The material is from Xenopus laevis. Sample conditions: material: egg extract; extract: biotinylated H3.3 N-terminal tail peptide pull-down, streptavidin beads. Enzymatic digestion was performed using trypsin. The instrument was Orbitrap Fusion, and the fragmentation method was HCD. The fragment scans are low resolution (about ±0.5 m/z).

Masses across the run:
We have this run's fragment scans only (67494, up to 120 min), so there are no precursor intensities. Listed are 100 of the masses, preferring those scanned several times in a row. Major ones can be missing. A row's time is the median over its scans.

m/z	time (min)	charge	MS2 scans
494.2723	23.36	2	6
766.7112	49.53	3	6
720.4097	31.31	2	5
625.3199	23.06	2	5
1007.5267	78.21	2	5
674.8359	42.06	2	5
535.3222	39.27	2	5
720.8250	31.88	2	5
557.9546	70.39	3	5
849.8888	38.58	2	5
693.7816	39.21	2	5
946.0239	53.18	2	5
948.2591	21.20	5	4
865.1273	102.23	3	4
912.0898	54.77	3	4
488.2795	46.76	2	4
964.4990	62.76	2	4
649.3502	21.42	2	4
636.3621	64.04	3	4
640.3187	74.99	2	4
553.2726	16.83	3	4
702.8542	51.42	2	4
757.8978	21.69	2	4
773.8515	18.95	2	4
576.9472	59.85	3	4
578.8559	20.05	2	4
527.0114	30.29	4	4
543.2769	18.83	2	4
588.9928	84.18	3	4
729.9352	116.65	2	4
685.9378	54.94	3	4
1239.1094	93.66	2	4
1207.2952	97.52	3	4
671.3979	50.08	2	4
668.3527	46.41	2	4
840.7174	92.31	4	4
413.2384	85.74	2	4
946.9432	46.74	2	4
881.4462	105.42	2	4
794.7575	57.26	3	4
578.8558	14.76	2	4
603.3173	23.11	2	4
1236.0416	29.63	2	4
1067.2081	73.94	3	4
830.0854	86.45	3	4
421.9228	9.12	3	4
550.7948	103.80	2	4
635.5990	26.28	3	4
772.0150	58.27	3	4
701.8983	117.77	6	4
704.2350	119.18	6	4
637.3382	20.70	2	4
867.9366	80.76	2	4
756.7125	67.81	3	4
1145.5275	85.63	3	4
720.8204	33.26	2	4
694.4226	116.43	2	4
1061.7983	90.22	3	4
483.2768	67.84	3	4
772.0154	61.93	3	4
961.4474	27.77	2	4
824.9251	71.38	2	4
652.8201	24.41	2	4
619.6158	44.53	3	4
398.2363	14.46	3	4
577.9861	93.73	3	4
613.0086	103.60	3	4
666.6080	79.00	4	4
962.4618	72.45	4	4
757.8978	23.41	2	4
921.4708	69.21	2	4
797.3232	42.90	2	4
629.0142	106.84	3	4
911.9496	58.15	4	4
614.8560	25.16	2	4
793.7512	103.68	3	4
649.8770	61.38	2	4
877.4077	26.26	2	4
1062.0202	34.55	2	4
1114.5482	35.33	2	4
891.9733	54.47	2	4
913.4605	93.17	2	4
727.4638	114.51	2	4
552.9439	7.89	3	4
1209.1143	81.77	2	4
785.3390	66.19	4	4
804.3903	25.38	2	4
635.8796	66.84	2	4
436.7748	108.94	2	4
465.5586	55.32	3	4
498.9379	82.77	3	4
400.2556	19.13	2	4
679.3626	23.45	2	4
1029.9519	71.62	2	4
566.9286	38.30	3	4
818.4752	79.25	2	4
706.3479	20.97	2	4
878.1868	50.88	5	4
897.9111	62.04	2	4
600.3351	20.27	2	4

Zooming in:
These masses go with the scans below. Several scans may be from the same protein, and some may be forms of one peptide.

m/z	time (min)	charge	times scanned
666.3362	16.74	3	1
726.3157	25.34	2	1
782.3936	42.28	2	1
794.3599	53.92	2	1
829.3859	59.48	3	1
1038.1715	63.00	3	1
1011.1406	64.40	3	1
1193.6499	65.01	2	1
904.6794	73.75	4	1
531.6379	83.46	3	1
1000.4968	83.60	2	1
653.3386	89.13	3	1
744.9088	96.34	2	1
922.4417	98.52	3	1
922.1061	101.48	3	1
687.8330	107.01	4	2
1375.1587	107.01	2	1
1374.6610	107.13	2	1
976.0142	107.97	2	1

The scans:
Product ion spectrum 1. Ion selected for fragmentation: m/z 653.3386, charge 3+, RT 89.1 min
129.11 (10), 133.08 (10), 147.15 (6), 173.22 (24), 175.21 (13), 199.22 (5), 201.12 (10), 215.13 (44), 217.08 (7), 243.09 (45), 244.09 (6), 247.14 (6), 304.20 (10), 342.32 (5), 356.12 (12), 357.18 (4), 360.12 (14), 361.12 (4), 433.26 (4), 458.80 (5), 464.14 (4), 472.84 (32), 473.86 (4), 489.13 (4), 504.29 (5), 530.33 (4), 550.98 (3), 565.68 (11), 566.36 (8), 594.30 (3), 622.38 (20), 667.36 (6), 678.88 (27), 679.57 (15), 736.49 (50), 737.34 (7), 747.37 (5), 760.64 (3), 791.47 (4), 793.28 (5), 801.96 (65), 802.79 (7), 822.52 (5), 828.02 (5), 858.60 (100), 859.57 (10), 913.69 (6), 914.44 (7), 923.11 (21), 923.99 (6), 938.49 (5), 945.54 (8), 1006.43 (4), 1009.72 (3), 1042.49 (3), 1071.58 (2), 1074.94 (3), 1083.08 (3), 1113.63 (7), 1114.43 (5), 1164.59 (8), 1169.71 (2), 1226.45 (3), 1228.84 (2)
Top candidate: LELMDIIADNIQREER (prob. 99%)
Marked peaks:
129.11 10 ?
133.08 10 ?
147.15 6 ?
173.22 24 ?
175.21 13 y1
199.22 5 ?
201.12 10 ?
215.13 44 a2
217.08 7 y3^2
243.09 45 b2
244.09 6 ?
247.14 6 ?
304.20 10 y2
342.32 5 ?
356.12 12 b3
357.18 4 ?
360.12 14 ?
361.12 4 ?
433.26 4 y3
458.80 5 ?
464.14 4 ?
472.84 32 y7^2
473.86 4 ?
489.13 4 ?
504.29 5 ?
530.33 4 y8^2
550.98 3 ?
565.68 11 y9^2
566.36 8 ?
594.30 3 ?
622.38 20 y10^2
667.36 6 ?
678.88 27 y11^2
679.57 15 ?
736.49 50 y12^2
737.34 7 ?
747.37 5 ?
760.64 3 ?
791.47 4 ?
793.28 5 ?
801.96 65 y13^2
802.79 7 ?
822.52 5 ?
828.02 5 b14^2
858.60 100 y14^2
859.57 10 ?
913.69 6 ?
914.44 7 ?
923.11 21 y15^2
923.99 6 ?
938.49 5 ?
945.54 8 ?
1006.43 4 ?
1009.72 3 ?
1042.49 3 ?
1071.58 2 ?
1074.94 3 ?
1083.08 3 ?
1113.63 7 ?
1114.43 5 ?
1164.59 8 ?
1169.71 2 ?
1226.45 3 ?
1228.84 2 ?

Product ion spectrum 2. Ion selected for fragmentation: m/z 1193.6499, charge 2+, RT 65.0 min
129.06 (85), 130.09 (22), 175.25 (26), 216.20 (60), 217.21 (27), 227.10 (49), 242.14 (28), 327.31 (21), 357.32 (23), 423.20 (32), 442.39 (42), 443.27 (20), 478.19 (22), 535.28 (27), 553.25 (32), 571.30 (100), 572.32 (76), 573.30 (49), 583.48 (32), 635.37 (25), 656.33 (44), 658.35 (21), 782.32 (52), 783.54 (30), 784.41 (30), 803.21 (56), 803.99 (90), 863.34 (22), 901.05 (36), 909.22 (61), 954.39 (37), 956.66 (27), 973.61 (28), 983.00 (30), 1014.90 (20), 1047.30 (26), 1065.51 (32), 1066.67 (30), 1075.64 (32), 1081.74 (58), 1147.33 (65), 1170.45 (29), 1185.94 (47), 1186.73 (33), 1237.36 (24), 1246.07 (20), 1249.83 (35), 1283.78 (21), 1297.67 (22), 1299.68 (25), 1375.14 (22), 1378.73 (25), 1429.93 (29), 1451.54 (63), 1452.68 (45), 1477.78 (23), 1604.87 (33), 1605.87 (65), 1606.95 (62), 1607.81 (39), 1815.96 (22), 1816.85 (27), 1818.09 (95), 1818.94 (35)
Top candidate: LLSKEPNPPIDEVINAPGVVER (prob. 90%)
Marked peaks:
129.06 85 ?
130.09 22 ?
175.25 26 y1
216.20 60 ?
217.21 27 ?
227.10 49 b2
242.14 28 ?
327.31 21 ?
357.32 23 ?
423.20 32 ?
442.39 42 b4
443.27 20 ?
478.19 22 ?
535.28 27 ?
553.25 32 b5-18
571.30 100 b5
572.32 76 ?
573.30 49 ?
583.48 32 ?
635.37 25 ?
656.33 44 y6
658.35 21 ?
782.32 52 b7
783.54 30 ?
784.41 30 ?
803.21 56 y15^2
803.99 90 ?
863.34 22 ?
901.05 36 ?
909.22 61 ?
954.39 37 y9
956.66 27 ?
973.61 28 ?
983.00 30 ?
1014.90 20 ?
1047.30 26 ?
1065.51 32 ?
1066.67 30 ?
1075.64 32 ?
1081.74 58 ?
1147.33 65 ?
1170.45 29 ?
1185.94 47 ?
1186.73 33 ?
1237.36 24 ?
1246.07 20 ?
1249.83 35 ?
1283.78 21 ?
1297.67 22 y12
1299.68 25 ?
1375.14 22 ?
1378.73 25 ?
1429.93 29 ?
1451.54 63 ?
1452.68 45 ?
1477.78 23 ?
1604.87 33 y15
1605.87 65 ?
1606.95 62 ?
1607.81 39 ?
1815.96 22 y17
1816.85 27 y17 isotope
1818.09 95 ?
1818.94 35 ?

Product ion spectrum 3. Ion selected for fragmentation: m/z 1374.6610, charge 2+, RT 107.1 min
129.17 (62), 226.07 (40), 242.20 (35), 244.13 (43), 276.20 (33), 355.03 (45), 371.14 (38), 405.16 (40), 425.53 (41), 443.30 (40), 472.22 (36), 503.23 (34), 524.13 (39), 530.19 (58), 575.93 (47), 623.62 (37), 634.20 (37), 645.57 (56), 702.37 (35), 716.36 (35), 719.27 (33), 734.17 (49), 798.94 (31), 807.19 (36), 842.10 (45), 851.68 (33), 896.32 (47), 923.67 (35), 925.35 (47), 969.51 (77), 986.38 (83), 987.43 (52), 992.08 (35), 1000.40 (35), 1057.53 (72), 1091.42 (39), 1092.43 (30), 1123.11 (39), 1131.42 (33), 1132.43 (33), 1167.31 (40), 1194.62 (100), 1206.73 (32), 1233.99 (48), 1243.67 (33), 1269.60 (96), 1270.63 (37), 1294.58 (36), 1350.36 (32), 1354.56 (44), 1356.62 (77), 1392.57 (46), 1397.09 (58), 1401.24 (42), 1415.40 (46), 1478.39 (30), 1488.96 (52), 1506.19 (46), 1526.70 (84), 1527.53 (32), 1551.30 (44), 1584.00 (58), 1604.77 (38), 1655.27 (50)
Top candidate: MVMPAWFDLMGLSPDAPEDEAGIKK (prob. 90%)
Marked peaks:
129.17 62 ?
226.07 40 ?
242.20 35 ?
244.13 43 ?
276.20 33 ?
355.03 45 ?
371.14 38 ?
405.16 40 ?
425.53 41 ?
443.30 40 ?
472.22 36 ?
503.23 34 ?
524.13 39 ?
530.19 58 b5
575.93 47 ?
623.62 37 ?
634.20 37 ?
645.57 56 ?
702.37 35 ?
716.36 35 b6
719.27 33 ?
734.17 49 ?
798.94 31 ?
807.19 36 ?
842.10 45 ?
851.68 33 ?
896.32 47 ?
923.67 35 ?
925.35 47 ?
969.51 77 ?
986.38 83 y9
987.43 52 y9 isotope
992.08 35 ?
1000.40 35 ?
1057.53 72 y10
1091.42 39 b9
1092.43 30 b9 isotope
1123.11 39 ?
1131.42 33 ?
1132.43 33 ?
1167.31 40 ?
1194.62 100 ?
1206.73 32 ?
1233.99 48 ?
1243.67 33 ?
1269.60 96 y12
1270.63 37 y12 isotope
1294.58 36 ?
1350.36 32 ?
1354.56 44 ?
1356.62 77 y13
1392.57 46 b12
1397.09 58 ?
1401.24 42 ?
1415.40 46 ?
1478.39 30 ?
1488.96 52 ?
1506.19 46 ?
1526.70 84 y15
1527.53 32 y15 isotope
1551.30 44 ?
1584.00 58 ?
1604.77 38 ?
1655.27 50 ?

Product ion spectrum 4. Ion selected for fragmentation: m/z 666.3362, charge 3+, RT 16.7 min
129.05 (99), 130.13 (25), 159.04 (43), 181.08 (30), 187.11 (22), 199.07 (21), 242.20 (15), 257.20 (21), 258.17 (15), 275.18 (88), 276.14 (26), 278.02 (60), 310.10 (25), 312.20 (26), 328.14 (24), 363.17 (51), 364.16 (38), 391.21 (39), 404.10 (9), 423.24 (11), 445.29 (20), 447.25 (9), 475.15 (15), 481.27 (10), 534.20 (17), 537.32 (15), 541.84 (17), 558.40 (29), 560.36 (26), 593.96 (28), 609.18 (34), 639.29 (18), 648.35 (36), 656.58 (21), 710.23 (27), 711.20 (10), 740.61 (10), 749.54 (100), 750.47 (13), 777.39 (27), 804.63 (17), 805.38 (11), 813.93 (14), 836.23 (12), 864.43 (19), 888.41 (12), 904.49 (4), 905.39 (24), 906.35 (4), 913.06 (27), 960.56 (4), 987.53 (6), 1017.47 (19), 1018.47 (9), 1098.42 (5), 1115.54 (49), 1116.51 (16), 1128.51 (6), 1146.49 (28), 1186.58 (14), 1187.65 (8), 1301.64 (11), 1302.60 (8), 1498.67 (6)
Top candidate: ATPTEPVDAPLQNESSGRK (prob. 99%)
Marked peaks:
129.05 99 y1-18
130.13 25 ?
159.04 43 ?
181.08 30 ?
187.11 22 ?
199.07 21 ?
242.20 15 a3
257.20 21 ?
258.17 15 ?
275.18 88 ?
276.14 26 ?
278.02 60 ?
310.10 25 ?
312.20 26 ?
328.14 24 ?
363.17 51 ?
364.16 38 ?
391.21 39 ?
404.10 9 ?
423.24 11 ?
445.29 20 ?
447.25 9 y4
475.15 15 ?
481.27 10 b10-18^2
534.20 17 y5
537.32 15 ?
541.84 17 ?
558.40 29 y10^2
560.36 26 ?
593.96 28 y11^2
609.18 34 y17^3
639.29 18 ?
648.35 36 ?
656.58 21 ?
710.23 27 ?
711.20 10 ?
740.61 10 ?
749.54 100 y14^2
750.47 13 ?
777.39 27 y7
804.63 17 ?
805.38 11 ?
813.93 14 y15^2
836.23 12 ?
864.43 19 y16^2 or b9-18
888.41 12 y8-17
904.49 4 ?
905.39 24 y8
906.35 4 y8 isotope
913.06 27 y17^2
960.56 4 ?
987.53 6 ?
1017.47 19 ?
1018.47 9 ?
1098.42 5 y10-17
1115.54 49 y10
1116.51 16 y10 isotope
1128.51 6 ?
1146.49 28 ?
1186.58 14 y11
1187.65 8 y11 isotope
1301.64 11 y12
1302.60 8 y12 isotope
1498.67 6 ?

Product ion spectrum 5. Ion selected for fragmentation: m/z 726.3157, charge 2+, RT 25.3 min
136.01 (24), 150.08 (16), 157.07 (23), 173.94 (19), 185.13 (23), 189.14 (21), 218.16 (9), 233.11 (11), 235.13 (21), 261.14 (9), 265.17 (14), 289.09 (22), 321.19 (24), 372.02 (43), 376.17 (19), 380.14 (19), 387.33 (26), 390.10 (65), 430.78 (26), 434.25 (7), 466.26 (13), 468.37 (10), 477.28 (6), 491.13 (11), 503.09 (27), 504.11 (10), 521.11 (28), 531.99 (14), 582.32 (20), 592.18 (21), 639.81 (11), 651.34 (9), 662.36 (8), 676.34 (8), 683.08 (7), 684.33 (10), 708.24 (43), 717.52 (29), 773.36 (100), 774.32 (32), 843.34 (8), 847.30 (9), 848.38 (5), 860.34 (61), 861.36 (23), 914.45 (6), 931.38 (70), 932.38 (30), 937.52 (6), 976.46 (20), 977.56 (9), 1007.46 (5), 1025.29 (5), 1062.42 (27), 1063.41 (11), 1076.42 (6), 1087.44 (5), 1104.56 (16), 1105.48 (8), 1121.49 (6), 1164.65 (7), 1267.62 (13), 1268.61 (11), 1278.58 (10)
Top candidate: (+42.01)-MDTMASPGKDNSR (prob. 99%)
Marked peaks:
136.01 24 ?
150.08 16 ?
157.07 23 y1-18
173.94 19 b1
185.13 23 ?
189.14 21 ?
218.16 9 ?
233.11 11 ?
235.13 21 ?
261.14 9 a2
265.17 14 ?
289.09 22 b2
321.19 24 ?
372.02 43 b3-18
376.17 19 y3
380.14 19 ?
387.33 26 y7^2
390.10 65 b3
430.78 26 y8^2
434.25 7 ?
466.26 13 y9^2
468.37 10 ?
477.28 6 ?
491.13 11 y4
503.09 27 b4-18
504.11 10 b4-18 isotope
521.11 28 b4
531.99 14 y10^2
582.32 20 y11^2
592.18 21 b5
639.81 11 y12^2
651.34 9 ?
662.36 8 ?
676.34 8 y6
683.08 7 ?
684.33 10 ?
708.24 43 ?
717.52 29 precursor-18^2
773.36 100 y7
774.32 32 y7 isotope
843.34 8 y8-17
847.30 9 ?
848.38 5 ?
860.34 61 y8
861.36 23 y8 isotope
914.45 6 y9-17
931.38 70 y9
932.38 30 y9 isotope
937.52 6 ?
976.46 20 ?
977.56 9 ?
1007.46 5 ?
1025.29 5 ?
1062.42 27 y10
1063.41 11 y10 isotope
1076.42 6 b10
1087.44 5 ?
1104.56 16 ?
1105.48 8 ?
1121.49 6 ?
1164.65 7 ?
1267.62 13 ?
1268.61 11 ?
1278.58 10 y12

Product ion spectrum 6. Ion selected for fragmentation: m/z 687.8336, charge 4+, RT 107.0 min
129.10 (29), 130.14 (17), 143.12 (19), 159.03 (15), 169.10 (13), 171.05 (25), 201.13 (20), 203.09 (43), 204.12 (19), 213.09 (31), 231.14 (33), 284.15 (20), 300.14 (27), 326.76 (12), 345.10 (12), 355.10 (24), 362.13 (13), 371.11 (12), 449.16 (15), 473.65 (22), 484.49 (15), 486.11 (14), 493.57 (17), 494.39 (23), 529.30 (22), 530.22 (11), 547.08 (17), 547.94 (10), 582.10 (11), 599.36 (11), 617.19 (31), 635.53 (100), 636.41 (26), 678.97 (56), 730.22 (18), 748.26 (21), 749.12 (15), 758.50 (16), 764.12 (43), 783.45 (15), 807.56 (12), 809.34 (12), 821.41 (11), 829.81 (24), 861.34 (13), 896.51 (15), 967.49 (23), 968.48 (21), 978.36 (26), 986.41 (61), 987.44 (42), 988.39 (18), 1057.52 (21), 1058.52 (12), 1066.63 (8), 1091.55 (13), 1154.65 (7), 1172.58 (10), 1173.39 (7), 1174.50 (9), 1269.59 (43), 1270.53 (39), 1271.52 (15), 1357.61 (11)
Same neutral mass as scan 3, in a different charge state and at about the same time. Recurring here: that scan's b9, y9, y10 and y12.
Top candidate: MVMPAWFDLMGLSPDAPEDEAGIKK (prob. 99%)
Marked peaks:
129.10 29 y1-18
130.14 17 ?
143.12 19 ?
159.03 15 imm(W)
169.10 13 ?
171.05 25 ?
201.13 20 ?
203.09 43 a2
204.12 19 ?
213.09 31 b2-18
231.14 33 b2
284.15 20 ?
300.14 27 ?
326.76 12 ?
345.10 12 ?
355.10 24 ?
362.13 13 b3
371.11 12 ?
449.16 15 ?
473.65 22 ?
484.49 15 ?
486.11 14 ?
493.57 17 ?
494.39 23 ?
529.30 22 y10^2
530.22 11 ?
547.08 17 ?
547.94 10 ?
582.10 11 ?
599.36 11 ?
617.19 31 ?
635.53 100 y12^2
636.41 26 ?
678.97 56 y13^2
730.22 18 ?
748.26 21 ?
749.12 15 ?
758.50 16 ?
764.12 43 y15^2 or y21^3
783.45 15 ?
807.56 12 ?
809.34 12 ?
821.41 11 ?
829.81 24 y16^2
861.34 13 ?
896.51 15 ?
967.49 23 ?
968.48 21 ?
978.36 26 b8
986.41 61 y9
987.44 42 y9 isotope
988.39 18 ?
1057.52 21 y10
1058.52 12 y10 isotope
1066.63 8 ?
1091.55 13 b9
1154.65 7 y11-18
1172.58 10 y11
1173.39 7 y11 isotope
1174.50 9 ?
1269.59 43 y12
1270.53 39 y12 isotope
1271.52 15 ?
1357.61 11 ?

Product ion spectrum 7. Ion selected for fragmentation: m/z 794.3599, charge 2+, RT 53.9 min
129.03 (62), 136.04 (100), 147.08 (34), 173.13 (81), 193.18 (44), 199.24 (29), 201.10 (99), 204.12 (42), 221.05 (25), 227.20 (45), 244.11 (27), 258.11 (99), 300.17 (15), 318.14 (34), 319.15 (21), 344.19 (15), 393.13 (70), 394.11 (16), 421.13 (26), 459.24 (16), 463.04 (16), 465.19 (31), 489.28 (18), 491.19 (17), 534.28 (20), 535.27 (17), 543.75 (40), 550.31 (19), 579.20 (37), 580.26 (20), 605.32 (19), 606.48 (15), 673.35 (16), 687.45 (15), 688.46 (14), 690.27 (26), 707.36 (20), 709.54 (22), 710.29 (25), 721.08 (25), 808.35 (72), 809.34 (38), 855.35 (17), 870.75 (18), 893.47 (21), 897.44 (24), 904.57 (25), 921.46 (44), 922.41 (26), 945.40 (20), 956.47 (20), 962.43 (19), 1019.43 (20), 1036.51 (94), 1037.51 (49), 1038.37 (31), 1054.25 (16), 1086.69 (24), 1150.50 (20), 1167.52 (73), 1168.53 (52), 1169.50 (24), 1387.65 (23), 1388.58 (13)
Top candidate: AEGYMDLTQNFNGK (prob. 99%)
Marked peaks:
129.03 62 y1-18
136.04 100 imm(Y)
147.08 34 y1
173.13 81 a2
193.18 44 ?
199.24 29 ?
201.10 99 b2
204.12 42 y2
221.05 25 ?
227.20 45 ?
244.11 27 ?
258.11 99 b3
300.17 15 y3-18
318.14 34 y3
319.15 21 ?
344.19 15 ?
393.13 70 a4
394.11 16 ?
421.13 26 b4
459.24 16 ?
463.04 16 ?
465.19 31 y4
489.28 18 ?
491.19 17 ?
534.28 20 b5-18
535.27 17 ?
543.75 40 ?
550.31 19 ?
579.20 37 y5
580.26 20 ?
605.32 19 ?
606.48 15 ?
673.35 16 ?
687.45 15 ?
688.46 14 ?
690.27 26 y6-17
707.36 20 y6
709.54 22 ?
710.29 25 ?
721.08 25 ?
808.35 72 y7
809.34 38 y7 isotope
855.35 17 ?
870.75 18 ?
893.47 21 ?
897.44 24 ?
904.57 25 ?
921.46 44 y8
922.41 26 y8 isotope
945.40 20 ?
956.47 20 ?
962.43 19 ?
1019.43 20 y9-17
1036.51 94 y9
1037.51 49 y9 isotope
1038.37 31 ?
1054.25 16 ?
1086.69 24 ?
1150.50 20 y10-17
1167.52 73 y10
1168.53 52 y10 isotope
1169.50 24 ?
1387.65 23 y12
1388.58 13 y12 isotope

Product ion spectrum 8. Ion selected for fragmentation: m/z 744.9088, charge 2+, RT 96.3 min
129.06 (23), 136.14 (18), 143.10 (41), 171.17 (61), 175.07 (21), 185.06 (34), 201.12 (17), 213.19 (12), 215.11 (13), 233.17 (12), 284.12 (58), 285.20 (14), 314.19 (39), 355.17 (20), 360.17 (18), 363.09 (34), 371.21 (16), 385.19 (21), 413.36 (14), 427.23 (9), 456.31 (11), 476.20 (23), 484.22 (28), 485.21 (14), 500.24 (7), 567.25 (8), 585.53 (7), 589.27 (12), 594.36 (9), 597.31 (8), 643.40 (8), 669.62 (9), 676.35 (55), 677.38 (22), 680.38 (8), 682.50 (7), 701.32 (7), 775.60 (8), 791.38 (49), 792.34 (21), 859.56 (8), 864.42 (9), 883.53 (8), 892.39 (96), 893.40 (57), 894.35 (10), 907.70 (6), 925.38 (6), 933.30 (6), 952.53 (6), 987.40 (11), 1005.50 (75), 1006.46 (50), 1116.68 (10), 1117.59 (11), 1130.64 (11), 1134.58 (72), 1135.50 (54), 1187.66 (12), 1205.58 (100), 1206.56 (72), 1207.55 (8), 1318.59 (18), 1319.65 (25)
Top candidate: AVIAELTDSLLGMR (prob. 99%)
Marked peaks:
129.06 23 ?
136.14 18 ?
143.10 41 a2
171.17 61 b2
175.07 21 y1
185.06 34 ?
201.12 17 ?
213.19 12 ?
215.11 13 ?
233.17 12 ?
284.12 58 b3
285.20 14 ?
314.19 39 ?
355.17 20 b4
360.17 18 ?
363.09 34 y3
371.21 16 ?
385.19 21 ?
413.36 14 ?
427.23 9 ?
456.31 11 a5
476.20 23 y4
484.22 28 b5
485.21 14 ?
500.24 7 ?
567.25 8 ?
585.53 7 ?
589.27 12 y5
594.36 9 y11-18^2
597.31 8 b6
643.40 8 ?
669.62 9 ?
676.35 55 y6
677.38 22 y6 isotope
680.38 8 b7-18
682.50 7 ?
701.32 7 ?
775.60 8 ?
791.38 49 y7
792.34 21 y7 isotope
859.56 8 ?
864.42 9 ?
883.53 8 ?
892.39 96 y8
893.40 57 y8 isotope
894.35 10 ?
907.70 6 ?
925.38 6 ?
933.30 6 ?
952.53 6 ?
987.40 11 y9-18
1005.50 75 y9
1006.46 50 y9 isotope
1116.68 10 ?
1117.59 11 y10-17
1130.64 11 ?
1134.58 72 y10
1135.50 54 y10 isotope
1187.66 12 y11-18
1205.58 100 y11
1206.56 72 y11 isotope
1207.55 8 ?
1318.59 18 y12
1319.65 25 ?

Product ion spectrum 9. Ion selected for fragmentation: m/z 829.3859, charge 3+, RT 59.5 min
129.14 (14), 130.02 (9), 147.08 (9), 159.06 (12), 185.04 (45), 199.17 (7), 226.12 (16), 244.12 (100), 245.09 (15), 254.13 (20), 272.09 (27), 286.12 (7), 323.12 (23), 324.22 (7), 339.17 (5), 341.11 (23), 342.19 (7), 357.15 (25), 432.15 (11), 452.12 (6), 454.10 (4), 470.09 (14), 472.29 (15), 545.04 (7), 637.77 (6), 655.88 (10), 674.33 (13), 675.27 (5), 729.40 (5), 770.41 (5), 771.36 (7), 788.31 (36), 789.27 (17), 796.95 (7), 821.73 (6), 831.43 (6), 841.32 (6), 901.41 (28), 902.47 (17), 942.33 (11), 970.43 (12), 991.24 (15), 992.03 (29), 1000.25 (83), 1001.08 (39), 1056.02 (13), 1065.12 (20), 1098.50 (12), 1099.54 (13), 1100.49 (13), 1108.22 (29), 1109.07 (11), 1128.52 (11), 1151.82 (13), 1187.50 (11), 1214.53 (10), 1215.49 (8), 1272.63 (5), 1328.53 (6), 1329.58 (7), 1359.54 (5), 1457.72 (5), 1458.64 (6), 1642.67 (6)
Top candidate: (+42.01)-AASSEPAREWSNEQLNSDDLPK (prob. 99%)
Marked peaks:
129.14 14 y1-18
130.02 9 ?
147.08 9 y1
159.06 12 imm(W)
185.04 45 b2
199.17 7 ?
226.12 16 y2-18
244.12 100 y2
245.09 15 ?
254.13 20 b3-18
272.09 27 b3
286.12 7 ?
323.12 23 ?
324.22 7 ?
339.17 5 y3-18
341.11 23 b4-18
342.19 7 ?
357.15 25 y3
432.15 11 ?
452.12 6 ?
454.10 4 ?
470.09 14 b5-18
472.29 15 y4
545.04 7 ?
637.77 6 ?
655.88 10 b12-18^2
674.33 13 y6
675.27 5 y6 isotope
729.40 5 b13^2
770.41 5 y7-18
771.36 7 y7-17
788.31 36 y7
789.27 17 y7 isotope
796.95 7 ?
821.73 6 ?
831.43 6 ?
841.32 6 ?
901.41 28 y8
902.47 17 y8 isotope
942.33 11 y16-18^2 or b17-17^2
970.43 12 ?
991.24 15 ?
992.03 29 ?
1000.25 83 y17^2
1001.08 39 ?
1056.02 13 ?
1065.12 20 ?
1098.50 12 ?
1099.54 13 ?
1100.49 13 ?
1108.22 29 y19^2
1109.07 11 ?
1128.52 11 ?
1151.82 13 y20^2
1187.50 11 y21^2
1214.53 10 b11
1215.49 8 b11 isotope
1272.63 5 y11
1328.53 6 b12
1329.58 7 ?
1359.54 5 y12
1457.72 5 b13
1458.64 6 b13 isotope
1642.67 6 ?

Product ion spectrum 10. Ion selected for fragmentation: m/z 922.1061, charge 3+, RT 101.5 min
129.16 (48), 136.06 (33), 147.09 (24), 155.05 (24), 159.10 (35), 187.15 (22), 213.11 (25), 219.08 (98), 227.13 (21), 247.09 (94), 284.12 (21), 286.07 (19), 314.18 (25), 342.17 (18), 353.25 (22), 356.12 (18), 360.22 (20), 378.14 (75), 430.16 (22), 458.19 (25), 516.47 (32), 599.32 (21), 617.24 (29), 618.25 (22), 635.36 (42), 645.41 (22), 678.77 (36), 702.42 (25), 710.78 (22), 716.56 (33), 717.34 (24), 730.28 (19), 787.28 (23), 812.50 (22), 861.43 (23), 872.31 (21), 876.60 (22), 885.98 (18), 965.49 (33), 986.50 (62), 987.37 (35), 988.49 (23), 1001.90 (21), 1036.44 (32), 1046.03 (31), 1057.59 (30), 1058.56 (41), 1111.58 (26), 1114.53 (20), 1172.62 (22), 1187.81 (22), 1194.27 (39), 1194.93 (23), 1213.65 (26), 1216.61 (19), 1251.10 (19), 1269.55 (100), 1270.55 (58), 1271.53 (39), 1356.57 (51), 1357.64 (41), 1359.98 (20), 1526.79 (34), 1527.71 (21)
Compared with scan 3, the neutral mass is about 15.99 Da heavier. The peaks in common include scan 3's y9, y10, y12, y13 and y15.
Top candidate: M(+15.99)VMPAWFDLMGLSPDAPEDEAGIKK (prob. 90%) or MVM(+15.99)PAWFDLMGLSPDAPEDEAGIKK (prob. 10%)
Positional isomers that this scan does not fully resolve.
Marked peaks for the first candidate:
129.16 48 y1-18
136.06 33 ?
147.09 24 y1
155.05 24 ?
159.10 35 imm(W)
187.15 22 ?
213.11 25 ?
219.08 98 a2
227.13 21 ?
247.09 94 b2
284.12 21 ?
286.07 19 ?
314.18 25 ?
342.17 18 ?
353.25 22 ?
356.12 18 ?
360.22 20 b3-18
378.14 75 b3
430.16 22 ?
458.19 25 b4-17
516.47 32 y5
599.32 21 ?
617.24 29 ?
618.25 22 ?
635.36 42 y12^2
645.41 22 y6
678.77 36 y13^2
702.42 25 ?
710.78 22 ?
716.56 33 ?
717.34 24 ?
730.28 19 ?
787.28 23 ?
812.50 22 ?
861.43 23 b7-18
872.31 21 ?
876.60 22 ?
885.98 18 y17^2
965.49 33 ?
986.50 62 y9
987.37 35 y9 isotope
988.49 23 ?
1001.90 21 ?
1036.44 32 ?
1046.03 31 ?
1057.59 30 y10
1058.56 41 ?
1111.58 26 ?
1114.53 20 ?
1172.62 22 y11
1187.81 22 ?
1194.27 39 y22^2
1194.93 23 ?
1213.65 26 ?
1216.61 19 ?
1251.10 19 y23-17^2 or y23-18^2
1269.55 100 y12
1270.55 58 y12 isotope
1271.53 39 ?
1356.57 51 y13
1357.64 41 y13 isotope
1359.98 20 ?
1526.79 34 y15
1527.71 21 y15 isotope

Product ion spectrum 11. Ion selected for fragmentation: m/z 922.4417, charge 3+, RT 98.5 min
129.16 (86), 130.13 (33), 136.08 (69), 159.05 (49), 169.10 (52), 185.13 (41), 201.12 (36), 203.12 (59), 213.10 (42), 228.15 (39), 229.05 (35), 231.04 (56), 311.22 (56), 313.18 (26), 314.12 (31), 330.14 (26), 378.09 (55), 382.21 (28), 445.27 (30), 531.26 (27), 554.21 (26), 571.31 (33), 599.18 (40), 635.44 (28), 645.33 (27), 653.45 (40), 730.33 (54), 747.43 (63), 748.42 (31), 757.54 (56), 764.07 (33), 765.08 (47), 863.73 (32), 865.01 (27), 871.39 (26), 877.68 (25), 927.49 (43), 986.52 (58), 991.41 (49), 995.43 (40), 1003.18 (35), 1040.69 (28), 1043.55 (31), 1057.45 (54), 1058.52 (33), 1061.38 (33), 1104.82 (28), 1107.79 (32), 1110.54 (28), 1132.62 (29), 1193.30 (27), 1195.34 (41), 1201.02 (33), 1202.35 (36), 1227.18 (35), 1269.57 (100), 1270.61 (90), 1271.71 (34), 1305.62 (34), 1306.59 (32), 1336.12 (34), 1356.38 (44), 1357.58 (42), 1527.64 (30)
Top candidate: MVM(+15.99)PAWFDLMGLSPDAPEDEAGIKK isolated at M+1 (prob. 80%) or MVMPAWFDLM(+15.99)GLSPDAPEDEAGIKK isolated at M+1 (prob. 5%)
Positional isomers that this scan does not fully resolve.
Marked peaks for the first candidate:
129.16 86 ?
130.13 33 ?
136.08 69 ?
159.05 49 imm(W)
169.10 52 ?
185.13 41 ?
201.12 36 ?
203.12 59 a2
213.10 42 ?
228.15 39 ?
229.05 35 ?
231.04 56 b2
311.22 56 ?
313.18 26 ?
314.12 31 ?
330.14 26 ?
378.09 55 b3
382.21 28 ?
445.27 30 y4
531.26 27 ?
554.21 26 b9^2
571.31 33 ?
599.18 40 ?
635.44 28 y12^2
645.33 27 y6
653.45 40 ?
730.33 54 ?
747.43 63 ?
748.42 31 ?
757.54 56 ?
764.07 33 y15^2
765.08 47 ?
863.73 32 ?
865.01 27 ?
871.39 26 y8-18
877.68 25 ?
927.49 43 ?
986.52 58 y9
991.41 49 ?
995.43 40 ?
1003.18 35 b18^2
1040.69 28 ?
1043.55 31 ?
1057.45 54 y10
1058.52 33 y10 isotope
1061.38 33 ?
1104.82 28 ?
1107.79 32 ?
1110.54 28 ?
1132.62 29 ?
1193.30 27 ?
1195.34 41 ?
1201.02 33 ?
1202.35 36 ?
1227.18 35 ?
1269.57 100 y12
1270.61 90 y12 isotope
1271.71 34 ?
1305.62 34 ?
1306.59 32 ?
1336.12 34 ?
1356.38 44 ?
1357.58 42 ?
1527.64 30 ?

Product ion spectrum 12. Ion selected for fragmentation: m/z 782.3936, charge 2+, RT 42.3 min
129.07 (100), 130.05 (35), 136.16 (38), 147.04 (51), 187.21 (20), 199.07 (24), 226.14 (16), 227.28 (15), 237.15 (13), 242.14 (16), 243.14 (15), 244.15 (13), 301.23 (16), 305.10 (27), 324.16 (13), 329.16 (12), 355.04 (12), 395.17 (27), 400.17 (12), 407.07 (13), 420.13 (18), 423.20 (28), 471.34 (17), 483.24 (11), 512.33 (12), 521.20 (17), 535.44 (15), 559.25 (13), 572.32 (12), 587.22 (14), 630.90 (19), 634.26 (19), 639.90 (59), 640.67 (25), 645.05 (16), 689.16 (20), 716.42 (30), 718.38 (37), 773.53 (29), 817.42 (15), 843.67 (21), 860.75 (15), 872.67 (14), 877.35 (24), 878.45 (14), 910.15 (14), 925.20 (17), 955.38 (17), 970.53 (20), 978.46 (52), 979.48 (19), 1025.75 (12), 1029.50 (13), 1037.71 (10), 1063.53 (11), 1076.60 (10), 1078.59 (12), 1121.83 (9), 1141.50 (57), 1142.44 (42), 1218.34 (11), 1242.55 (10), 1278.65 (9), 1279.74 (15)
Top candidate: VSVHYTGWLTDGTK (prob. 99%)
Marked peaks:
129.07 100 y1-18
130.05 35 ?
136.16 38 imm(Y)
147.04 51 y1
187.21 20 ?
199.07 24 ?
226.14 16 ?
227.28 15 ?
237.15 13 ?
242.14 16 ?
243.14 15 ?
244.15 13 ?
301.23 16 ?
305.10 27 y3
324.16 13 ?
329.16 12 ?
355.04 12 ?
395.17 27 a4
400.17 12 ?
407.07 13 ?
420.13 18 y4
423.20 28 b4
471.34 17 ?
483.24 11 ?
512.33 12 ?
521.20 17 y5
535.44 15 ?
559.25 13 ?
572.32 12 ?
587.22 14 ?
630.90 19 ?
634.26 19 y6
639.90 59 y11^2
640.67 25 ?
645.05 16 ?
689.16 20 ?
716.42 30 ?
718.38 37 ?
773.53 29 precursor-18^2
817.42 15 ?
843.67 21 ?
860.75 15 ?
872.67 14 ?
877.35 24 y8
878.45 14 y8 isotope
910.15 14 ?
925.20 17 ?
955.38 17 ?
970.53 20 ?
978.46 52 y9
979.48 19 y9 isotope
1025.75 12 ?
1029.50 13 ?
1037.71 10 ?
1063.53 11 ?
1076.60 10 ?
1078.59 12 ?
1121.83 9 ?
1141.50 57 y10
1142.44 42 y10 isotope
1218.34 11 ?
1242.55 10 ?
1278.65 9 y11
1279.74 15 ?

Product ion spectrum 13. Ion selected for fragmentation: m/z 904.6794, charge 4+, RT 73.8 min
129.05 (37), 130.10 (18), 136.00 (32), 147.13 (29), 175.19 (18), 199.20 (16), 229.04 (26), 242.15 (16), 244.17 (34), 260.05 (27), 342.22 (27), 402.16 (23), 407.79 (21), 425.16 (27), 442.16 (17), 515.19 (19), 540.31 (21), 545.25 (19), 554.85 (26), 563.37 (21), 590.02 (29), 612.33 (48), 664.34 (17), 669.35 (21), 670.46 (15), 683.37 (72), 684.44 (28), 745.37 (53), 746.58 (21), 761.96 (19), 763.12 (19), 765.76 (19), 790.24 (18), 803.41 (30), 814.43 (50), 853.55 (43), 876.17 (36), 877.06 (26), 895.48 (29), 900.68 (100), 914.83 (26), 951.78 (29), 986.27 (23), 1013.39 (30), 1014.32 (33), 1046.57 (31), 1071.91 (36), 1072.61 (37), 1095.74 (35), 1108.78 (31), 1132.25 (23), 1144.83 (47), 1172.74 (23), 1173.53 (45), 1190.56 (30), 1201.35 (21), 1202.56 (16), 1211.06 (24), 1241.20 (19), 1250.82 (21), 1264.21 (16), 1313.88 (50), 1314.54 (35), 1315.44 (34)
Top candidate: RNVELAPEDTAMFDGPLMDSHVSSTTPGDGVITR (prob. 90%)
Marked peaks:
129.05 37 a1
130.10 18 ?
136.00 32 b2^2
147.13 29 ?
175.19 18 y1
199.20 16 ?
229.04 26 ?
242.15 16 ?
244.17 34 ?
260.05 27 ?
342.22 27 a3 or b6^2
402.16 23 ?
407.79 21 y8^2
425.16 27 ?
442.16 17 ?
515.19 19 ?
540.31 21 ?
545.25 19 y5
554.85 26 ?
563.37 21 b10^2
590.02 29 ?
612.33 48 b5
664.34 17 b12^2
669.35 21 ?
670.46 15 ?
683.37 72 b6
684.44 28 b6 isotope
745.37 53 ?
746.58 21 ?
761.96 19 ?
763.12 19 ?
765.76 19 ?
790.24 18 ?
803.41 30 ?
814.43 50 y8
853.55 43 ?
876.17 36 ?
877.06 26 ?
895.48 29 ?
900.68 100 ?
914.83 26 ?
951.78 29 ?
986.27 23 ?
1013.39 30 ?
1014.32 33 y20^2
1046.57 31 ?
1071.91 36 y21^2
1072.61 37 ?
1095.74 35 b20^2
1108.78 31 ?
1132.25 23 ?
1144.83 47 y22^2
1172.74 23 ?
1173.53 45 ?
1190.56 30 y12
1201.35 21 ?
1202.56 16 ?
1211.06 24 y23^2
1241.20 19 ?
1250.82 21 ?
1264.21 16 ?
1313.88 50 ?
1314.54 35 ?
1315.44 34 ?

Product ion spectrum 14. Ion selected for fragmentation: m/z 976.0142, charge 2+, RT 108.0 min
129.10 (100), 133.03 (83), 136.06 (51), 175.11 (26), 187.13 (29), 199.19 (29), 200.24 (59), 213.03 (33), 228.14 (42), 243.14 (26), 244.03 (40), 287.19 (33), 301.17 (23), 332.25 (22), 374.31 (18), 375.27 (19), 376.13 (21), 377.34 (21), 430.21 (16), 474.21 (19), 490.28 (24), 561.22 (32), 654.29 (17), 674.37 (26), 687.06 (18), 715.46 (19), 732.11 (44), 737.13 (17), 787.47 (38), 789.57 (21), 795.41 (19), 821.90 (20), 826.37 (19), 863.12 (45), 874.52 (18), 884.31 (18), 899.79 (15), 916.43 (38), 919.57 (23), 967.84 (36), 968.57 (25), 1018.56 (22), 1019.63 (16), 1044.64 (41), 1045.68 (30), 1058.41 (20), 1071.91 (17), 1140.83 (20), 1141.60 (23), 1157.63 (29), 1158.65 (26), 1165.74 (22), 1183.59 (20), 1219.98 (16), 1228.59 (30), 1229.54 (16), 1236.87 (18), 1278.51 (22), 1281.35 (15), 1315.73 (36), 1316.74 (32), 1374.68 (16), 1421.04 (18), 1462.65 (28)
Top candidate: unidentified

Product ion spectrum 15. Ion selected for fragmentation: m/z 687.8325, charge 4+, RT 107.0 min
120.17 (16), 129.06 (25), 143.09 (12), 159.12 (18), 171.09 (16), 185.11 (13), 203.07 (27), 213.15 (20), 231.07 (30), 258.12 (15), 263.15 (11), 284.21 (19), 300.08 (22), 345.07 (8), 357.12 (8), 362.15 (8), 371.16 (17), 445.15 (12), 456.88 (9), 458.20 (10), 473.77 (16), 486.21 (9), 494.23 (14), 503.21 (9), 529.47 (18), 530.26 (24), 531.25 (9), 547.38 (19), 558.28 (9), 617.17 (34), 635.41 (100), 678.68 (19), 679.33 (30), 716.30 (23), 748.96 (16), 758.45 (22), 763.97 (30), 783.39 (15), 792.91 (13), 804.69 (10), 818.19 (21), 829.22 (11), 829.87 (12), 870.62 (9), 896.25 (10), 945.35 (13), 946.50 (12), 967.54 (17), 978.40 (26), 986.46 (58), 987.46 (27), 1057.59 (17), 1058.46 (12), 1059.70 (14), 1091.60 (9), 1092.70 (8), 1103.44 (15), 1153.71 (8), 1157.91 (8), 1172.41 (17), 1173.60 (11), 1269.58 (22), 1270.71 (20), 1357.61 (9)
The same precursor as scan 6 and at about the same time. The peaks in common include scan 6's b9, y9, y10, y10^2, y12, y12^2, y13^2 and y16^2.
Top candidate: MVMPAWFDLMGLSPDAPEDEAGIKK (prob. 99%)
Marked peaks:
120.17 16 imm(F)
129.06 25 y1-18
143.09 12 ?
159.12 18 imm(W)
171.09 16 ?
185.11 13 ?
203.07 27 a2
213.15 20 b2-18
231.07 30 b2
258.12 15 y2-17
263.15 11 ?
284.21 19 ?
300.08 22 ?
345.07 8 b3-17
357.12 8 ?
362.15 8 b3
371.16 17 ?
445.15 12 y4 or y8^2
456.88 9 ?
458.20 10 ?
473.77 16 ?
486.21 9 ?
494.23 14 ?
503.21 9 ?
529.47 18 y10^2
530.26 24 b5
531.25 9 b5 isotope
547.38 19 ?
558.28 9 ?
617.17 34 ?
635.41 100 y12^2
678.68 19 ?
679.33 30 y13^2
716.30 23 b6
748.96 16 ?
758.45 22 ?
763.97 30 y15^2
783.39 15 ?
792.91 13 ?
804.69 10 ?
818.19 21 ?
829.22 11 ?
829.87 12 y16^2
870.62 9 ?
896.25 10 ?
945.35 13 ?
946.50 12 ?
967.54 17 ?
978.40 26 b8
986.46 58 y9
987.46 27 y9 isotope
1057.59 17 y10
1058.46 12 y10 isotope
1059.70 14 ?
1091.60 9 b9
1092.70 8 b9 isotope
1103.44 15 ?
1153.71 8 ?
1157.91 8 ?
1172.41 17 ?
1173.60 11 ?
1269.58 22 y12
1270.71 20 y12 isotope
1357.61 9 ?

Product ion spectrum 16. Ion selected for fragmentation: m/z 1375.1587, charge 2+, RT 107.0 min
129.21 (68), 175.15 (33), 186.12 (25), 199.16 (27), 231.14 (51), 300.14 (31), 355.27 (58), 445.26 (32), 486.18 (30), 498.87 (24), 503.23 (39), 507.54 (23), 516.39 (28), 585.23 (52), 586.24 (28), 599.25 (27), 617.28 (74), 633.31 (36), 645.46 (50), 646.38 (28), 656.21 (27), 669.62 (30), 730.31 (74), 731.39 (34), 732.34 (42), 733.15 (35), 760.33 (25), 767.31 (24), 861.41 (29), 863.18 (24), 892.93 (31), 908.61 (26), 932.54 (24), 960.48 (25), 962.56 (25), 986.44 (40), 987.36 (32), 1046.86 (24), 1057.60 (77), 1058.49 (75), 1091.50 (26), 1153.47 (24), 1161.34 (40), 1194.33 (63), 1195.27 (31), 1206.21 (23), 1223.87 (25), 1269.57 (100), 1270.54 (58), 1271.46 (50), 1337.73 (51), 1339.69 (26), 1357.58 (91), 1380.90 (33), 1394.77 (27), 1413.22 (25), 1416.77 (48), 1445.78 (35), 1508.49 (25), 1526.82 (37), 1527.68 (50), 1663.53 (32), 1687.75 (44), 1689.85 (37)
Top candidate: MVMPAWFDLMGLSPDAPEDEAGIKK isolated at M+1 (prob. 99%)
Marked peaks:
129.21 68 y1-18
175.15 33 ?
186.12 25 ?
199.16 27 ?
231.14 51 b2
300.14 31 ?
355.27 58 ?
445.26 32 y4
486.18 30 ?
498.87 24 ?
503.23 39 ?
507.54 23 ?
516.39 28 y5
585.23 52 ?
586.24 28 ?
599.25 27 ?
617.28 74 ?
633.31 36 ?
645.46 50 y6
646.38 28 y6 isotope
656.21 27 ?
669.62 30 ?
730.31 74 ?
731.39 34 ?
732.34 42 ?
733.15 35 ?
760.33 25 y7
767.31 24 ?
861.41 29 ?
863.18 24 ?
892.93 31 ?
908.61 26 ?
932.54 24 ?
960.48 25 b8-18
962.56 25 ?
986.44 40 y9
987.36 32 y9 isotope
1046.86 24 ?
1057.60 77 y10
1058.49 75 ?
1091.50 26 b9
1153.47 24 ?
1161.34 40 ?
1194.33 63 y22^2
1195.27 31 ?
1206.21 23 ?
1223.87 25 ?
1269.57 100 y12
1270.54 58 y12 isotope
1271.46 50 ?
1337.73 51 ?
1339.69 26 y13-17
1357.58 91 ?
1380.90 33 ?
1394.77 27 ?
1413.22 25 ?
1416.77 48 ?
1445.78 35 ?
1508.49 25 ?
1526.82 37 y15
1527.68 50 ?
1663.53 32 ?
1687.75 44 ?
1689.85 37 ?

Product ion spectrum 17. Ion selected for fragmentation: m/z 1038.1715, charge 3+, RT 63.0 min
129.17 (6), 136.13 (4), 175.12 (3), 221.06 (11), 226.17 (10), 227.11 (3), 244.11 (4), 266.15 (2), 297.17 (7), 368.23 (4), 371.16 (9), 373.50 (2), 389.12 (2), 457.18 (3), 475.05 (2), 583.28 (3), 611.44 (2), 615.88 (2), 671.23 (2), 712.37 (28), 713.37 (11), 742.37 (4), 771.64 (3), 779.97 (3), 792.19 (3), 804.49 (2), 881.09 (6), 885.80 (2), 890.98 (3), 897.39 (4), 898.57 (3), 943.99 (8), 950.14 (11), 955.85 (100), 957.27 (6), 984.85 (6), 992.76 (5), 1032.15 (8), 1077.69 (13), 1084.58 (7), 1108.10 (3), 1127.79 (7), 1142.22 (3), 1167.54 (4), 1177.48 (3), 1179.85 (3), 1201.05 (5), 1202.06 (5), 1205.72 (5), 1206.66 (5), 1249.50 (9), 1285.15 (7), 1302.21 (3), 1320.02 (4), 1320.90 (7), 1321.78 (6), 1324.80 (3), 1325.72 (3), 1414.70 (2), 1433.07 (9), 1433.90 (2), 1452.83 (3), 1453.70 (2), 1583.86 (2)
Top candidate: TFPQAASGVNKEISVMQCHGEADPMIPVR (prob. 99%)
Marked peaks:
129.17 6 ?
136.13 4 ?
175.12 3 y1
221.06 11 a2
226.17 10 ?
227.11 3 ?
244.11 4 ?
266.15 2 ?
297.17 7 ?
368.23 4 ?
371.16 9 y3
373.50 2 ?
389.12 2 ?
457.18 3 b4-17
475.05 2 ?
583.28 3 ?
611.44 2 y11^2
615.88 2 b12^2
671.23 2 ?
712.37 28 y6
713.37 11 y6 isotope
742.37 4 b8-18
771.64 3 ?
779.97 3 ?
792.19 3 ?
804.49 2 ?
881.09 6 ?
885.80 2 ?
890.98 3 ?
897.39 4 ?
898.57 3 ?
943.99 8 ?
950.14 11 ?
955.85 100 y27^3
957.27 6 ?
984.85 6 ?
992.76 5 ?
1032.15 8 ?
1077.69 13 ?
1084.58 7 ?
1108.10 3 b21^2
1127.79 7 y20^2
1142.22 3 ?
1167.54 4 ?
1177.48 3 ?
1179.85 3 ?
1201.05 5 b23^2
1202.06 5 ?
1205.72 5 y22^2
1206.66 5 ?
1249.50 9 b24^2 or y23^2
1285.15 7 ?
1302.21 3 ?
1320.02 4 y25^2
1320.90 7 ?
1321.78 6 ?
1324.80 3 ?
1325.72 3 ?
1414.70 2 ?
1433.07 9 y27^2
1433.90 2 ?
1452.83 3 y13
1453.70 2 y13 isotope
1583.86 2 y14

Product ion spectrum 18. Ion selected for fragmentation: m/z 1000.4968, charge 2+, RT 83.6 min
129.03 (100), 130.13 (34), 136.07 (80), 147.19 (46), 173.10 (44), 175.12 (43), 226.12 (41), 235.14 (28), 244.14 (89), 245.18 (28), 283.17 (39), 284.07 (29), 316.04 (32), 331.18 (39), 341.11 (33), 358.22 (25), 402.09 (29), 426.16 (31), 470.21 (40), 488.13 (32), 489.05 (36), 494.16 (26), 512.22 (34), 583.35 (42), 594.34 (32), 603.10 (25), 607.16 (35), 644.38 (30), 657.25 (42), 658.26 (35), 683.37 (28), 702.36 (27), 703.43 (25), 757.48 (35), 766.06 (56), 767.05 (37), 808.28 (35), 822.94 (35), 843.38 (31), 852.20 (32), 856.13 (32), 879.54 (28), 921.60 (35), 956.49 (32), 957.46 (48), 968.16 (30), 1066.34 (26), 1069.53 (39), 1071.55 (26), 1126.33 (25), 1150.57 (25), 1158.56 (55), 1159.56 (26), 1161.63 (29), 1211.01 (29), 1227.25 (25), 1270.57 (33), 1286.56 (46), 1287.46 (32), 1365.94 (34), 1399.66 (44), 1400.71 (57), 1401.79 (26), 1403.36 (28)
Top candidate: ATADEILQSDLSVYYSPK (prob. 99%)
Marked peaks:
129.03 100 y1-18
130.13 34 ?
136.07 80 imm(Y)
147.19 46 y1
173.10 44 b2
175.12 43 ?
226.12 41 b3-18 or y2-18
235.14 28 ?
244.14 89 y2 or b3
245.18 28 ?
283.17 39 ?
284.07 29 ?
316.04 32 ?
331.18 39 y3
341.11 33 b4-18
358.22 25 ?
402.09 29 ?
426.16 31 ?
470.21 40 b5-18
488.13 32 b5
489.05 36 ?
494.16 26 y4
512.22 34 ?
583.35 42 b6-18
594.34 32 ?
603.10 25 ?
607.16 35 ?
644.38 30 ?
657.25 42 y5
658.26 35 ?
683.37 28 ?
702.36 27 ?
703.43 25 ?
757.48 35 ?
766.06 56 ?
767.05 37 ?
808.28 35 ?
822.94 35 ?
843.38 31 y7
852.20 32 ?
856.13 32 ?
879.54 28 ?
921.60 35 ?
956.49 32 y8
957.46 48 ?
968.16 30 ?
1066.34 26 ?
1069.53 39 ?
1071.55 26 y9
1126.33 25 ?
1150.57 25 ?
1158.56 55 y10
1159.56 26 y10 isotope
1161.63 29 ?
1211.01 29 ?
1227.25 25 ?
1270.57 33 ?
1286.56 46 y11
1287.46 32 y11 isotope
1365.94 34 ?
1399.66 44 y12
1400.71 57 ?
1401.79 26 ?
1403.36 28 ?

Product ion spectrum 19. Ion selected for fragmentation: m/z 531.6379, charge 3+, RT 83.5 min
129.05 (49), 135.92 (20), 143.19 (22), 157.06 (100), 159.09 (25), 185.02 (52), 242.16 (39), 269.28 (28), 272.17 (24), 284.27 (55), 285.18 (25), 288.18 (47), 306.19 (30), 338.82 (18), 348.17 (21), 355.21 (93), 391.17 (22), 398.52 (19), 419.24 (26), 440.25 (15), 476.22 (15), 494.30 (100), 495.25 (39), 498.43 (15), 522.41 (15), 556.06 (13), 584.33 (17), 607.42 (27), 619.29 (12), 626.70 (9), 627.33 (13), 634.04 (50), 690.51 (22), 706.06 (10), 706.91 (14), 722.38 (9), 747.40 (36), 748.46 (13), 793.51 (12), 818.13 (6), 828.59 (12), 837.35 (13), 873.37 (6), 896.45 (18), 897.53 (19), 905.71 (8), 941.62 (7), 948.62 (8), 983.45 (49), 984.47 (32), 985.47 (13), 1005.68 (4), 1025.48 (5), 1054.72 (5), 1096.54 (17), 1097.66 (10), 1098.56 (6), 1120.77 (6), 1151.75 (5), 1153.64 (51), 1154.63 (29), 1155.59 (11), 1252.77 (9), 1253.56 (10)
Top candidate: LAGVVGLSCWLPLHK (prob. 99%)
Marked peaks:
129.05 49 y1-18
135.92 20 ?
143.19 22 ?
157.06 100 a2
159.09 25 imm(W)
185.02 52 b2
242.16 39 b3
269.28 28 ?
272.17 24 ?
284.27 55 y2
285.18 25 ?
288.18 47 ?
306.19 30 b7^2
338.82 18 ?
348.17 21 ?
355.21 93 ?
391.17 22 ?
398.52 19 ?
419.24 26 ?
440.25 15 b5
476.22 15 y4-18
494.30 100 y4
495.25 39 y4 isotope
498.43 15 ?
522.41 15 ?
556.06 13 ?
584.33 17 ?
607.42 27 y5
619.29 12 ?
626.70 9 ?
627.33 13 y11^2
634.04 50 ?
690.51 22 ?
706.06 10 ?
706.91 14 ?
722.38 9 ?
747.40 36 ?
748.46 13 ?
793.51 12 y6
818.13 6 ?
828.59 12 ?
837.35 13 ?
873.37 6 ?
896.45 18 y7
897.53 19 ?
905.71 8 ?
941.62 7 ?
948.62 8 ?
983.45 49 y8
984.47 32 y8 isotope
985.47 13 ?
1005.68 4 ?
1025.48 5 ?
1054.72 5 ?
1096.54 17 y9
1097.66 10 y9 isotope
1098.56 6 ?
1120.77 6 ?
1151.75 5 ?
1153.64 51 y10
1154.63 29 y10 isotope
1155.59 11 ?
1252.77 9 y11
1253.56 10 ?

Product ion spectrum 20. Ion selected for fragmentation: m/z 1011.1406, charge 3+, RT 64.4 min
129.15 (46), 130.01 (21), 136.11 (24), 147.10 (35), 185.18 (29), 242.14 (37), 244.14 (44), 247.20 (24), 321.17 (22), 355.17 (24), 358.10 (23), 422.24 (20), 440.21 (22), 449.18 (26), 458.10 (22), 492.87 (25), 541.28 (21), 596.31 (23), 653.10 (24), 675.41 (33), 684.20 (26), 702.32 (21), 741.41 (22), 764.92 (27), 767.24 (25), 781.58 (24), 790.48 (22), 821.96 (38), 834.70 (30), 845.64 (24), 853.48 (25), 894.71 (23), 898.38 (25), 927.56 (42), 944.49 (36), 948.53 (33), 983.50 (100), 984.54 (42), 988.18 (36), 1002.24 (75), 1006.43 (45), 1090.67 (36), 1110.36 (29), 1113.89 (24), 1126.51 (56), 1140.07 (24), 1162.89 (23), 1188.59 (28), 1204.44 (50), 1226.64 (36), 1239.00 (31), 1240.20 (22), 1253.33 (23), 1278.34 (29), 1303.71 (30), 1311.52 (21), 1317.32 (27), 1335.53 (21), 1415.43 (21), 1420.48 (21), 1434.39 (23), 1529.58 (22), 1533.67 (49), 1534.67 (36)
Top candidate: KGDTVHCWYTGTLADGTVFDSNIQTSSK (prob. 90%)
Marked peaks:
129.15 46 y1-18
130.01 21 ?
136.11 24 imm(Y)
147.10 35 y1
185.18 29 ?
242.14 37 ?
244.14 44 ?
247.20 24 ?
321.17 22 y3
355.17 24 ?
358.10 23 ?
422.24 20 y4
440.21 22 ?
449.18 26 ?
458.10 22 ?
492.87 25 ?
541.28 21 ?
596.31 23 b10^2
653.10 24 ?
675.41 33 b12^2
684.20 26 ?
702.32 21 ?
741.41 22 b7
764.92 27 ?
767.24 25 b14^2
781.58 24 ?
790.48 22 b22^3
821.96 38 ?
834.70 30 ?
845.64 24 ?
853.48 25 b16^2
894.71 23 ?
898.38 25 ?
927.56 42 ?
944.49 36 b18-18^2
948.53 33 ?
983.50 100 ?
984.54 42 ?
988.18 36 ?
1002.24 75 ?
1006.43 45 ?
1090.67 36 ?
1110.36 29 ?
1113.89 24 ?
1126.51 56 y10
1140.07 24 ?
1162.89 23 ?
1188.59 28 y22-18^2
1204.44 50 ?
1226.64 36 ?
1239.00 31 ?
1240.20 22 ?
1253.33 23 ?
1278.34 29 ?
1303.71 30 ?
1311.52 21 ?
1317.32 27 ?
1335.53 21 ?
1415.43 21 ?
1420.48 21 ?
1434.39 23 b27-18^2
1529.58 22 ?
1533.67 49 b14
1534.67 36 b14 isotope

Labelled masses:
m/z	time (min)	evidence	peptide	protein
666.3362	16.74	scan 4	ATPTEPVDAPLQNESSGRK	nemf.L
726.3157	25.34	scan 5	(+42.01)-MDTMASPGKDNSR	kpna6.L
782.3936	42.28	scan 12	VSVHYTGWLTDGTK	fkbp4.S
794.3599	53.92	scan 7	AEGYMDLTQNFNGK	nemf.L
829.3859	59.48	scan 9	(+42.01)-AASSEPAREWSNEQLNSDDLPK	fkbp3.L
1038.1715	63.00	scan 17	TFPQAASGVNKEISVMQCHGEADPMIPVR	lypla2.S
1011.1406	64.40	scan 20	KGDTVHCWYTGTLADGTVFDSNIQTSSK	fkbp3.L
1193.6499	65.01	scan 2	LLSKEPNPPIDEVINAPGVVER	kpna6.L
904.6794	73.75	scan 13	RNVELAPEDTAMFDGPLMDSHVSSTTPGDGVITR	kpna6.L
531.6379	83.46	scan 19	LAGVVGLSCWLPLHK	lypla2.S
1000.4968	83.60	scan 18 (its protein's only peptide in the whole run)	ATADEILQSDLSVYYSPK	ppm1e.S (rests on one peptide)
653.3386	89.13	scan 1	LELMDIIADNIQREER	vps33a.S
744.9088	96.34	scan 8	AVIAELTDSLLGMR	nemf.L
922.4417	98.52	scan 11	MVM(+15.99)PAWFDLMGLSPDAPEDEAGIKK isolated at M+1 (site uncertain)	lypla2.S
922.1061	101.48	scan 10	M(+15.99)VMPAWFDLMGLSPDAPEDEAGIKK (site uncertain)	lypla2.S
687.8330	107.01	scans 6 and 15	MVMPAWFDLMGLSPDAPEDEAGIKK	lypla2.S
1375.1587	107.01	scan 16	MVMPAWFDLMGLSPDAPEDEAGIKK isolated at M+1	lypla2.S
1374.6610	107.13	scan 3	MVMPAWFDLMGLSPDAPEDEAGIKK	lypla2.S
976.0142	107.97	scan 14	unknown	-

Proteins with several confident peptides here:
- Scans 2, 5 and 13: 3 peptides of Importin subunit alpha (kpna6.L, Q70PC5). These scans cover residues 1-13, 51-84 and 108-129 of its 537 residues.
- Scans 3, 6, 10, 11, 15, 16, 17 and 19: 3 peptides of palmitoyl-protein hydrolase (lypla2.S, Q7ZXQ6). These scans cover residues 70-94 and 139-182 of its 231 residues.
- Scans 4, 7 and 8: 3 peptides of Ribosome quality control complex subunit NEMF (nemf.L, A0A1L8F9T4). These scans cover residues 12-25, 232-245 and 790-808 of its 1070 residues.
- Scans 9 and 20: 2 peptides of peptidylprolyl isomerase (fkbp3.L, Q3B8M1). These scans cover residues 2-23 and 128-155 of its 225 residues.